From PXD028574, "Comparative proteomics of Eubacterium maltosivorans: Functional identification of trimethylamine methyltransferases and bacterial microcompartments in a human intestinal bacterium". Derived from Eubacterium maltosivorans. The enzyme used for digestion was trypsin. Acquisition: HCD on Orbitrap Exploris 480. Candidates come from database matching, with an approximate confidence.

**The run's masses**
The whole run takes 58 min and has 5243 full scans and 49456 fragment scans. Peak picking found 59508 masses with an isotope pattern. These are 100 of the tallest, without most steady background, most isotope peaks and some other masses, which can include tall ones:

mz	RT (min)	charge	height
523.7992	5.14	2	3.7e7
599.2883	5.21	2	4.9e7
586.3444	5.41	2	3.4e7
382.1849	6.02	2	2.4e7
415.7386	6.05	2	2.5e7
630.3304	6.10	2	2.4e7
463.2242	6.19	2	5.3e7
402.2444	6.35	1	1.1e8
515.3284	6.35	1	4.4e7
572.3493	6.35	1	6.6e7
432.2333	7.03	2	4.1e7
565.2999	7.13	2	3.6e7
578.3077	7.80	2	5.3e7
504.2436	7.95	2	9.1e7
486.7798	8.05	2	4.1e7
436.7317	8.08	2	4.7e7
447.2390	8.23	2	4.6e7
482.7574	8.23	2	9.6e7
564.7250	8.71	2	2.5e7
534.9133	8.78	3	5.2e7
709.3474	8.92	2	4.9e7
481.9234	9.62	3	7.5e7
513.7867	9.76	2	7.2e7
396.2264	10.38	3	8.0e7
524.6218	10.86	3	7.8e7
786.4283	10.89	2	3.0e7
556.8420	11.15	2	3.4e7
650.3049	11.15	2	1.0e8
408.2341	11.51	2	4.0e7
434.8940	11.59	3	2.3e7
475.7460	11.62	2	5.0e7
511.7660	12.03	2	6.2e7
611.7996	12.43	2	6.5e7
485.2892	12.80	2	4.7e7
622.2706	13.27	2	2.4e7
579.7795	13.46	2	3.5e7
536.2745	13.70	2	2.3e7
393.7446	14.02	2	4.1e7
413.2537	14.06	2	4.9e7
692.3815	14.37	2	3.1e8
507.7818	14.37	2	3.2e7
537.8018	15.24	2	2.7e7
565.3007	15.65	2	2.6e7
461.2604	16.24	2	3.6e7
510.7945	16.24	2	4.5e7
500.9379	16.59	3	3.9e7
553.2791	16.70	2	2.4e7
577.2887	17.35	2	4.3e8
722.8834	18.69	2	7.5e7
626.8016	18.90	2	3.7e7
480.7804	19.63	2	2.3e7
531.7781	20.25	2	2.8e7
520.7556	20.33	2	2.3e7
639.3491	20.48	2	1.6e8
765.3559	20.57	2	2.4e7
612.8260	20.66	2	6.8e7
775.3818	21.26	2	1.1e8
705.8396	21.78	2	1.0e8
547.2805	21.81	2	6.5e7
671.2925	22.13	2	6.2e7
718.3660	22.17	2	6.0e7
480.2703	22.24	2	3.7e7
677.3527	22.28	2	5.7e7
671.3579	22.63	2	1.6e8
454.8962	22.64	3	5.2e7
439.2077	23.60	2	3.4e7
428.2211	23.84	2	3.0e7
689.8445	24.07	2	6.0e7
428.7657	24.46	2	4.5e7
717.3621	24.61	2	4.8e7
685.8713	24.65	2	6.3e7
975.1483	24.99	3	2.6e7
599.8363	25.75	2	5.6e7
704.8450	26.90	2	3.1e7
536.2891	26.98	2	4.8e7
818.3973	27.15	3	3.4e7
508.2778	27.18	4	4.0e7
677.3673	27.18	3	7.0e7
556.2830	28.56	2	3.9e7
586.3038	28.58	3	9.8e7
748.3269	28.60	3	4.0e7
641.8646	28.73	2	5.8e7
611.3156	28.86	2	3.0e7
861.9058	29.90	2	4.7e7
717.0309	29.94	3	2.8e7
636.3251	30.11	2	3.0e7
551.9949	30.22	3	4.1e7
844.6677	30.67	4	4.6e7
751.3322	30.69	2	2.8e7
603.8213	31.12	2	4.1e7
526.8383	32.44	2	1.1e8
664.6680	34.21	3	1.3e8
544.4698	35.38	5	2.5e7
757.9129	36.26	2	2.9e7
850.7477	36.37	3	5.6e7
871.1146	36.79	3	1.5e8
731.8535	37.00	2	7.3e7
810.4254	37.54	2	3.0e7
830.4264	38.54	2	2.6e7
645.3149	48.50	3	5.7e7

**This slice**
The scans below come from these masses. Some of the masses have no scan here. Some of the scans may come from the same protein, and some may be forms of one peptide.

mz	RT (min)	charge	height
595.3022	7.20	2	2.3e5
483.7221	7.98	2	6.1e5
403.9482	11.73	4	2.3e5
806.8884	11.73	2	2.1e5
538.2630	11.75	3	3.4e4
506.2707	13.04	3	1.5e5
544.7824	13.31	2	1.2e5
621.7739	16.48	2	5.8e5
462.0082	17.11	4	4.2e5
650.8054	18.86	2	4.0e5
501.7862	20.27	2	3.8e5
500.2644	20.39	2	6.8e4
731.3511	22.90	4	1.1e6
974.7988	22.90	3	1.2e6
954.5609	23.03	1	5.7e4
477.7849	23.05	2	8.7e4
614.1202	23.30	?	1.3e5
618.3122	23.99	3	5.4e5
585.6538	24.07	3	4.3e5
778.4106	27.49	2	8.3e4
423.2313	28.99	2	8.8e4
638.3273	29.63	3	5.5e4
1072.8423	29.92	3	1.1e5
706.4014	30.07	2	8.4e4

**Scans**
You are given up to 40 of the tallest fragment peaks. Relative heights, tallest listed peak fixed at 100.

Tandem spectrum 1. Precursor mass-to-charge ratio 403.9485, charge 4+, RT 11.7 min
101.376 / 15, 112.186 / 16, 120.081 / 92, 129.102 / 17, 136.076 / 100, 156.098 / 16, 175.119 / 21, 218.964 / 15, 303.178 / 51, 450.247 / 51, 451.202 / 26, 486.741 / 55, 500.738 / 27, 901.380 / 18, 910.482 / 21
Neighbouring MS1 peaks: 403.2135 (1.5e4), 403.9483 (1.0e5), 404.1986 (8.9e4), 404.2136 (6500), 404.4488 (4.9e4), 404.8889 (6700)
Matched peaks:
ion	m/z
imm(Y)	136.076
b2-H2O 2+	120.081
y3	303.178
y4	450.247
b8 2+	500.738
b7 2+	451.202
y1	175.119
Best candidate: KQERDDEVYFGAR (confidence 0.90)
Source protein: Uncharacterized protein (CPZ25_013940, A0A4P9CC11)

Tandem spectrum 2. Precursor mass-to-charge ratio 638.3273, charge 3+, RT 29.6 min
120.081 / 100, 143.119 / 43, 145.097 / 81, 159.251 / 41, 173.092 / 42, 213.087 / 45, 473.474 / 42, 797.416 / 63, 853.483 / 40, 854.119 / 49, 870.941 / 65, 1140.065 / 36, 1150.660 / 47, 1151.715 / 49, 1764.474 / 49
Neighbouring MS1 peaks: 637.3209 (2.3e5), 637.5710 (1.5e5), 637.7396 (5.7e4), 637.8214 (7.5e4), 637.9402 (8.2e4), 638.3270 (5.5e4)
Matched peaks:
ion	m/z
imm(F)	120.081
a2	145.097
y16 2+	870.941
y15 2+	797.416
y10	1150.660
b2	173.092
Best candidate: TAFGDDGVYVEKVVQSAK (confidence 0.60)
Source protein: Biotin carboxylase (accC, A0A4P9C605), if the peptide is right

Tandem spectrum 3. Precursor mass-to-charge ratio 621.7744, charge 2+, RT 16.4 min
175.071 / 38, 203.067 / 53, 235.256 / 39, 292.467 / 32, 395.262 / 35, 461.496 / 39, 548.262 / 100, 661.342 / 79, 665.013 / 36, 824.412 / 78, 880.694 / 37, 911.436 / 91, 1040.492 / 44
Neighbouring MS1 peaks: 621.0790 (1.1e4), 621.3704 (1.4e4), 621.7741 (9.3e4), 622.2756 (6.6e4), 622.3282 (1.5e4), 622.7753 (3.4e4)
Matched peaks:
ion	m/z
y4	548.262
y7	911.436
y5	661.342
y6	824.412
b2	203.067
y8	1040.492
a2	175.071
Best candidate: SDESYLNMQR (confidence 0.99)
Source protein: Biotin carboxylase (accC, A0A4P9C605)

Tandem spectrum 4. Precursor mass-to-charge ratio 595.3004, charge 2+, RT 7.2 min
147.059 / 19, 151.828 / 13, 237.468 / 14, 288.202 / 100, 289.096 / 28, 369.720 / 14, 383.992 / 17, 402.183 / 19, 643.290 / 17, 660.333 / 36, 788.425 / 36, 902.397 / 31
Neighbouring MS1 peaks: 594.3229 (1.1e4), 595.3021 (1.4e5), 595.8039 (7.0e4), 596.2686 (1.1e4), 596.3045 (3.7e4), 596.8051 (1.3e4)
Matched peaks:
ion	m/z
y2	288.202
y5	660.333
y6	788.425
b7	902.397
b2	289.096
a1	147.059
b3	402.183
Best candidate: C(+71.04)NLKQEDIR (confidence 0.75)
Source protein: Biotin carboxylase (accC, A0A4P9C605), if the peptide is right

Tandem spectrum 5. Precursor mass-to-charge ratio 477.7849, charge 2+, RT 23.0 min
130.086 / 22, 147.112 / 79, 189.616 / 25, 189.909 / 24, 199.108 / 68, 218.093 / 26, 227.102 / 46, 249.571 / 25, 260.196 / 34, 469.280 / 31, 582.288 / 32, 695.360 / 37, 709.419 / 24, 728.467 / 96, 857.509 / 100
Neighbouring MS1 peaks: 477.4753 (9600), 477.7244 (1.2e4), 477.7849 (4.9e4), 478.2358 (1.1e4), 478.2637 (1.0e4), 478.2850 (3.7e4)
Matched peaks:
ion	m/z
y7	857.509
y6	728.467
y1	147.112
a2	199.108
b2	227.102
b6	695.360
y2	260.196
b5	582.288
y1-NH3	130.086
Best candidate: PENQLLIK (confidence 0.99)
Source protein: Helix-turn-helix domain-containing protein (CPZ25_018555, A0A4P9CC36)

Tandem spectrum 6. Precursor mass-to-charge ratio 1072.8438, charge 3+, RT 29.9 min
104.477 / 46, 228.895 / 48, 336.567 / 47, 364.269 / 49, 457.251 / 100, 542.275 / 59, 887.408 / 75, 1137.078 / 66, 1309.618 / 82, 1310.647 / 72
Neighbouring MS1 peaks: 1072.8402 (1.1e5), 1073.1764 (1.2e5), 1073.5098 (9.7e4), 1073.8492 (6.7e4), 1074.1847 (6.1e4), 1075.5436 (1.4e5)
Matched peaks:
ion	m/z
y4	457.251
y12	1309.618
y8	887.408
y10 2+	542.275
Best candidate: EDAPVVSEIAEPAEAVANDPEPVEETAPQGR (confidence 0.60)
Source protein: Uncharacterized protein (CPZ25_020060, A0A4P9CEX6), if the peptide is right

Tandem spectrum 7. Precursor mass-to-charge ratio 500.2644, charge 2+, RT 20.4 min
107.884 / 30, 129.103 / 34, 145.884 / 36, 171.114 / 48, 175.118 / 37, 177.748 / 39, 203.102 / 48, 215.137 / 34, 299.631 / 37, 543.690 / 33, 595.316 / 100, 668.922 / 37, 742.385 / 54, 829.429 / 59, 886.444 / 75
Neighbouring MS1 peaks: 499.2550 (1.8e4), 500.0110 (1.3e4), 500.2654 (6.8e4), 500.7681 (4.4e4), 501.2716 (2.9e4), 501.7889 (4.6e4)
Matched peaks:
ion	m/z
y5	595.316
y8	886.444
y7	829.429
y6	742.385
b2	171.114
y1	175.118
Best candidate: LGSFGYTVR (confidence 0.99)
Source protein: Flavin reductase family protein (CPZ25_003765, A0A4P9C5B0)

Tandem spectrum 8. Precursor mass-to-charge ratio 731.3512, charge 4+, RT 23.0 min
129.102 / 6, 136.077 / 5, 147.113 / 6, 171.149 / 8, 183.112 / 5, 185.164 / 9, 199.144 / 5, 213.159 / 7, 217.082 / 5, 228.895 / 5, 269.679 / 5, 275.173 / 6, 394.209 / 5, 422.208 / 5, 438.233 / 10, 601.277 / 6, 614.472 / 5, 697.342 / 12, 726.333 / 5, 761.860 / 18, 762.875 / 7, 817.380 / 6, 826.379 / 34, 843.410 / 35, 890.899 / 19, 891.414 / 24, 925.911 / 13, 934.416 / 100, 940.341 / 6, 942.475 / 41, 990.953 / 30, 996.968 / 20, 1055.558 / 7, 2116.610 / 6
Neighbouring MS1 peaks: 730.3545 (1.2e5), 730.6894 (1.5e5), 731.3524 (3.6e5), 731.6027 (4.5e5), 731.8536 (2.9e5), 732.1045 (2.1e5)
Matched peaks:
ion	m/z
y16 2+	934.416
b8	942.475
b7	843.410
y14 2+	826.379
y17 2+	990.953
y8-H2O	891.414
y15 2+	890.899
y13 2+	761.860
y16-NH3 2+	925.911
y12 2+	697.342
y4	438.233
a2	185.164
b2	213.159
b9	1055.558
y14-H2O 2+	817.380
y1	147.113
y1-H2O	129.102
y3	275.173
int. SE	217.082
b7 2+	422.208
imm(Y)	136.077
Best candidate: VLEKEDEVLSEEEQERADEVQYGAK (confidence 0.90)
Source protein: Uncharacterized protein (CPZ25_013940, A0A4P9CC11)

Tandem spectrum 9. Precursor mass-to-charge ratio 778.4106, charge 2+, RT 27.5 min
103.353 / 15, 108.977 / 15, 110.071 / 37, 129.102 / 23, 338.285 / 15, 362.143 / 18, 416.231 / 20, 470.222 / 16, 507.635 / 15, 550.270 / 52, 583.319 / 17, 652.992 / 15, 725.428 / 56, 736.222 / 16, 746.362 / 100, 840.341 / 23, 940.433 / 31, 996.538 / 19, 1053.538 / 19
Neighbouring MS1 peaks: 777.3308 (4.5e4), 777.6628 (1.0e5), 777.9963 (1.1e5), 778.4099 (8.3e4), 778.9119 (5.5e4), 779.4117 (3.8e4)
Matched peaks:
ion	m/z
y7	725.428
y4	416.231
b3	362.143
Best candidate: ETMIEAGVPVIPGSR (confidence 0.45)
Source protein: Biotin carboxylase (accC, A0A4P9C605), if the peptide is right

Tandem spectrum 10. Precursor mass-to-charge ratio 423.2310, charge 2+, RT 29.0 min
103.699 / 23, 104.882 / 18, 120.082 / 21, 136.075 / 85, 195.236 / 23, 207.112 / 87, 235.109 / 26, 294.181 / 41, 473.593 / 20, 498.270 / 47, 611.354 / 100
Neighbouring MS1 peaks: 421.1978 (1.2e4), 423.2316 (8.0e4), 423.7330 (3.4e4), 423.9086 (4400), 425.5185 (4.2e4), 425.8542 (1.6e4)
Matched peaks:
ion	m/z
y5	611.354
a2	207.112
imm(Y)	136.075
y4	498.270
y2	294.181
b2	235.109
imm(F)	120.082
Best candidate: AYLGFFK (confidence 0.95)
Source protein: Uncharacterized protein (CPZ25_020060, A0A4P9CEX6)

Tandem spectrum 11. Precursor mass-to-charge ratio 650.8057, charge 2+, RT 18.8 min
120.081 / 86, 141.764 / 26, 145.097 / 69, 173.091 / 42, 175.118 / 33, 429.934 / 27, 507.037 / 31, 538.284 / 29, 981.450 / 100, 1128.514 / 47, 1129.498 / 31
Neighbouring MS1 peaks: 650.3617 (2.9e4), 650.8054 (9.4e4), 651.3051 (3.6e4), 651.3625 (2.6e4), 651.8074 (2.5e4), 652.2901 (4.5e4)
Matched peaks:
ion	m/z
y9	981.450
imm(F)	120.081
a2	145.097
y10	1128.514
b2	173.091
y4	538.284
Best candidate: TAFGDDGVYVEK (confidence 0.90)
Source protein: Biotin carboxylase (accC, A0A4P9C605)

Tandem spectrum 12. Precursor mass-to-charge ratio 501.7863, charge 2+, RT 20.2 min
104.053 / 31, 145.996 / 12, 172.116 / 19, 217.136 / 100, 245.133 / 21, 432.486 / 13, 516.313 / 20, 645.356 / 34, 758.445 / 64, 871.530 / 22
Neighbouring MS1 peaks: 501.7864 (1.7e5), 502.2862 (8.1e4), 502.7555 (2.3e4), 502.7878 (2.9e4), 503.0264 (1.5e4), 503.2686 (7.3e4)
Matched peaks:
ion	m/z
a2	217.136
y6	758.445
y5	645.356
imm(M)	104.053
y7	871.530
b2	245.133
y4	516.313
Best candidate: MLIEQLQK (confidence 0.99)
Source protein: Uncharacterized protein (CPZ25_020060, A0A4P9CEX6)

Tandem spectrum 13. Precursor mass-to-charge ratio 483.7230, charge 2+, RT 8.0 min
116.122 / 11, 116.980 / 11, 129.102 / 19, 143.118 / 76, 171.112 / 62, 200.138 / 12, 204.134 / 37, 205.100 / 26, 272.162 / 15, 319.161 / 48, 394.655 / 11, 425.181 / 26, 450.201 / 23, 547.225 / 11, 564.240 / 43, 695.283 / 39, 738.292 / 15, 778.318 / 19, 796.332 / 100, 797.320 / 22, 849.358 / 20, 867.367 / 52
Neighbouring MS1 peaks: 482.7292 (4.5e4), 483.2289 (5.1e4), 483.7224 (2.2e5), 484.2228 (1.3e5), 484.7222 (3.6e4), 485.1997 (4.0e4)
Matched peaks: no assignments
Best candidate: unidentified

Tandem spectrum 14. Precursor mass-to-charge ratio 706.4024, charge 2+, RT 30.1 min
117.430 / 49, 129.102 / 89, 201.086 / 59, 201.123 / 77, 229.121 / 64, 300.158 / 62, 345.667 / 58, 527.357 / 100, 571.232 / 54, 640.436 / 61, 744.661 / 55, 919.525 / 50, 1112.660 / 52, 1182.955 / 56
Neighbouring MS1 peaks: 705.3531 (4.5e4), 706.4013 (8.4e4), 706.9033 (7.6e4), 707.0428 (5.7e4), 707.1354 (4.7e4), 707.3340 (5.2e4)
Matched peaks:
ion	m/z
y5	527.357
y1-H2O	129.102
a2	201.123
b2	229.121
b3	300.158
y11	1112.660
Best candidate: VEAACNALLPVAIK (confidence 0.90)
Source protein: Uroporphyrinogen decarboxylase (CPZ25_002775, A0A4P9C6Q8)

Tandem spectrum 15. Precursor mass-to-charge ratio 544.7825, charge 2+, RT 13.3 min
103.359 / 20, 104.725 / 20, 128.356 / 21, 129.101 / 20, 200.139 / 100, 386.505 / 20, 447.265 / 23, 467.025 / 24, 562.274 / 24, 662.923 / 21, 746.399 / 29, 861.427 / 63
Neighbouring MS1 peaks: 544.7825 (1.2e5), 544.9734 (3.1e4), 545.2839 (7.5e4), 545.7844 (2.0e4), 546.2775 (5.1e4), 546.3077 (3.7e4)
Matched peaks:
ion	m/z
a2	200.139
y8	861.427
y7	746.399
y5	562.274
y4	447.265
y1-H2O	129.101
Best candidate: NLDAIDQATK (confidence 0.90)
Source protein: Uroporphyrinogen decarboxylase (CPZ25_002775, A0A4P9C6Q8)

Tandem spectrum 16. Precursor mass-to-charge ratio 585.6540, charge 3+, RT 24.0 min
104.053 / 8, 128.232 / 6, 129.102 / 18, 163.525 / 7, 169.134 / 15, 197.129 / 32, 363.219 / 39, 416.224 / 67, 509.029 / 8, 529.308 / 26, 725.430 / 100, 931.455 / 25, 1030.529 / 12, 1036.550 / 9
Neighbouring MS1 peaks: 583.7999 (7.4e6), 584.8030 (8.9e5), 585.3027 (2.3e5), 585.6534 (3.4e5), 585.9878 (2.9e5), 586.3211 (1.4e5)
Matched peaks:
ion	m/z
y7	725.430
y4	416.224
y7 2+	363.219
int. VP	197.129
y5	529.308
b9	931.455
int. VP-CO	169.134
b10	1030.529
imm(M)	104.053
Best candidate: AKETMIEAGVPVIPGSR (confidence 0.90)
Source protein: Biotin carboxylase (accC, A0A4P9C605)

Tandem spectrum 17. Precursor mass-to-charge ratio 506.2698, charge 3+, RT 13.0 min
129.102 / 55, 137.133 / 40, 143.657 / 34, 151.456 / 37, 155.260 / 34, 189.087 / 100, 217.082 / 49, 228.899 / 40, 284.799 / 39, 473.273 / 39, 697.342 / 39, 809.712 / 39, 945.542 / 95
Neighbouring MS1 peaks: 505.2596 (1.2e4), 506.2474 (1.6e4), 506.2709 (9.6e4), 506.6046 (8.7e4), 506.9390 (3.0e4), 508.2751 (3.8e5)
Matched peaks:
ion	m/z
a2	189.087
y9	945.542
y1-H2O	129.102
b2	217.082
y9 2+	473.273
Best candidate: SENQLSAGVLEKNK (confidence 0.60)
Source protein: Uroporphyrinogen decarboxylase (CPZ25_002775, A0A4P9C6Q8), if the peptide is right

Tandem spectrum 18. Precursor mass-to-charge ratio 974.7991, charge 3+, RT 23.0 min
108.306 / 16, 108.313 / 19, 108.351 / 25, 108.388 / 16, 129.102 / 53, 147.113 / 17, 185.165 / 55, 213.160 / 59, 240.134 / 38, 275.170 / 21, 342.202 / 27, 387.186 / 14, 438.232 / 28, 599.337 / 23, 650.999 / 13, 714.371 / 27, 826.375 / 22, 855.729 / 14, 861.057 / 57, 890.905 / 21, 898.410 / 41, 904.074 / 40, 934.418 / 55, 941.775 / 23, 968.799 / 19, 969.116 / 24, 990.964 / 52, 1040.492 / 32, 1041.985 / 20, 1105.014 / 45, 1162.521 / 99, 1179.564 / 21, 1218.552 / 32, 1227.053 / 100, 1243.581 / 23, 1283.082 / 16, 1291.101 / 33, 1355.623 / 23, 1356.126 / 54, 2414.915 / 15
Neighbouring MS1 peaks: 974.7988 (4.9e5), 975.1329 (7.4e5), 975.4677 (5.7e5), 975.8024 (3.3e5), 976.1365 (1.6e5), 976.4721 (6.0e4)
Same neutral mass as scan 8, in a different charge state and at about the same time. Recurring here: that scan's b2, y1, y3, y4, y14 2+, y15 2+, y16 2+ and y17 2+.
Matched peaks:
ion	m/z
y21 2+	1227.053
y20 2+	1162.521
b2	213.160
y16 2+	934.418
a2	185.165
y23 2+ 13C	1356.126
y1-H2O	129.102
y17 2+	990.964
y19 2+	1105.014
y22 2+	1291.101
y21-NH3 2+	1218.552
y18 2+	1040.492
y4	438.232
b6	714.371
b3	342.202
parent-NH3 3+	969.116
y23 2+	1355.623
b5	599.337
y24 3+	941.775
y14 2+	826.375
y3	275.170
y15 2+	890.905
parent-H2O 3+	968.799
y1	147.113
int. EKE	387.186
Best candidate: VLEKEDEVLSEEEQERADEVQYGAK (confidence 0.99)
Source protein: Uncharacterized protein (CPZ25_013940, A0A4P9CC11)

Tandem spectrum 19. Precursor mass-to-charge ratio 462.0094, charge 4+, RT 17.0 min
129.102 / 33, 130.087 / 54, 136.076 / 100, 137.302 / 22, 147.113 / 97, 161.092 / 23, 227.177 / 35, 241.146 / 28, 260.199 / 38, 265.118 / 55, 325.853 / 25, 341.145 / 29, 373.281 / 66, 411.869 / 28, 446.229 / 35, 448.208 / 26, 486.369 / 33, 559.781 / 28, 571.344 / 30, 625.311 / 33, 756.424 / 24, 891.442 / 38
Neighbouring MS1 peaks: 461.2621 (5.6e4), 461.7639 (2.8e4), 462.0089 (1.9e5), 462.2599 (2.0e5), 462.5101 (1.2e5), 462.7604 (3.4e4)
Matched peaks:
ion	m/z
imm(Y)	136.076
y1	147.113
y3	373.281
a2	265.118
y1-NH3	130.087
y2	260.199
b7	891.442
b7 2+	446.229
int. LL	227.177
y4	486.369
y1-H2O	129.102
int. PEN	341.145
Best candidate: YEKDKNLPENQLLIK (confidence 0.90)
Source protein: Helix-turn-helix domain-containing protein (CPZ25_018555, A0A4P9CC36)

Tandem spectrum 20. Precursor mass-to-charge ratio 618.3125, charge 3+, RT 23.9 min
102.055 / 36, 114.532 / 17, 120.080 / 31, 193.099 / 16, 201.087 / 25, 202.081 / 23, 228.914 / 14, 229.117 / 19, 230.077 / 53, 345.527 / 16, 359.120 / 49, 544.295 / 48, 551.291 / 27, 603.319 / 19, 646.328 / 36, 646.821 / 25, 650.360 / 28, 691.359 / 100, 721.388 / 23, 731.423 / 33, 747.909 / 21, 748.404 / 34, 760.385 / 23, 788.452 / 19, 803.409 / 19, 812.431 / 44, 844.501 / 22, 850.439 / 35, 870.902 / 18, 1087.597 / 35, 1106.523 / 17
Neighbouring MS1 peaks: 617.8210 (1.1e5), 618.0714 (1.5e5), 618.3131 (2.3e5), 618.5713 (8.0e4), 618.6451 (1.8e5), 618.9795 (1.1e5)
Matched peaks:
ion	m/z
y12 2+	691.359
b2	230.077
b3	359.120
y10 2+	544.295
y14 2+	812.431
imm(E)	102.055
y10	1087.597
y6	731.423
imm(F)	120.080
a2	202.081
y7	844.501
y13 2+	747.909
int. DI	229.117
y5	603.319
y14-H2O 2+	803.409
Best candidate: NDELFFGADIKDNAKR (confidence 0.90)
Source protein: Uncharacterized protein (CPZ25_013940, A0A4P9CC11)

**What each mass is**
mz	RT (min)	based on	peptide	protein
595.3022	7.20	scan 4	C(+71.04)NLKQEDIR (uncertain)	accC, if the peptide is right
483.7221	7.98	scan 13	not assigned	-
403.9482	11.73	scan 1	KQERDDEVYFGAR	Uncharacterized protein (A0A4P9CC11)
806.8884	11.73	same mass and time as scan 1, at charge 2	KQERDDEVYFGAR	Uncharacterized protein (A0A4P9CC11)
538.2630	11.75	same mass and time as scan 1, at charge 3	KQERDDEVYFGAR	Uncharacterized protein (A0A4P9CC11)
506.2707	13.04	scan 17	SENQLSAGVLEKNK (uncertain)	Uroporphyrinogen decarboxylase (A0A4P9C6Q8), if the peptide is right
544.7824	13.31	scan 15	NLDAIDQATK	Uroporphyrinogen decarboxylase (A0A4P9C6Q8)
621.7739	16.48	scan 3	SDESYLNMQR	accC
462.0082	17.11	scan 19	YEKDKNLPENQLLIK	Helix-turn-helix domain-containing protein (A0A4P9CC36)
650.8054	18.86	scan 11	TAFGDDGVYVEK	accC
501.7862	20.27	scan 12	MLIEQLQK	Uncharacterized protein (A0A4P9CEX6)
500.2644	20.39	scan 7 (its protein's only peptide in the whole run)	LGSFGYTVR	Flavin reductase family protein (A0A4P9C5B0) (rests on one peptide)
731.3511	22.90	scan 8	VLEKEDEVLSEEEQERADEVQYGAK	Uncharacterized protein (A0A4P9CC11)
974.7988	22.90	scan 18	VLEKEDEVLSEEEQERADEVQYGAK	Uncharacterized protein (A0A4P9CC11)
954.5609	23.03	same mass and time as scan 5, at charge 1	PENQLLIK	Helix-turn-helix domain-containing protein (A0A4P9CC36)
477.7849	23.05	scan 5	PENQLLIK	Helix-turn-helix domain-containing protein (A0A4P9CC36)
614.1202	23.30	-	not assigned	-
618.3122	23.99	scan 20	NDELFFGADIKDNAKR	Uncharacterized protein (A0A4P9CC11)
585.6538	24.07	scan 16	AKETMIEAGVPVIPGSR	accC
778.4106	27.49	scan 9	ETMIEAGVPVIPGSR (only a guess)	accC, if the peptide is right
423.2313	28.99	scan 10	AYLGFFK	Uncharacterized protein (A0A4P9CEX6)
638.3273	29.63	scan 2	TAFGDDGVYVEKVVQSAK (uncertain)	accC, if the peptide is right
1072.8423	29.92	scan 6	EDAPVVSEIAEPAEAVANDPEPVEETAPQGR (uncertain)	Uncharacterized protein (A0A4P9CEX6), if the peptide is right
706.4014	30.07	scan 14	VEAACNALLPVAIK	Uroporphyrinogen decarboxylase (A0A4P9C6Q8)

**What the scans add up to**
- Scans 1, 8, 18 and 20: 3 peptides of Uncharacterized protein (CPZ25_013940, A0A4P9CC11). These scans cover residues 6-21 and 28-65 of its 68 residues.
- Scans 3, 11 and 16: 3 peptides of Biotin carboxylase (accC, A0A4P9C605). These scans cover residues 56-65, 119-135 and 189-200 of its 454 residues. Scans 2, 4 and 9 may belong here too.
- Scans 5 and 19: 2 peptides of Helix-turn-helix domain-containing protein (CPZ25_018555, A0A4P9CC36). These scans cover residues 54-68 of its 139 residues.
- Scans 10 and 12: 2 peptides of Uncharacterized protein (CPZ25_020060, A0A4P9CEX6). These scans cover residues 9-16 and 37-43 of its 156 residues. Scan 6 may belong here too.
- Scans 14 and 15: 2 peptides of Uroporphyrinogen decarboxylase (CPZ25_002775, A0A4P9C6Q8). These scans cover residues 58-67 and 213-226 of its 386 residues. Scan 17 may belong here too.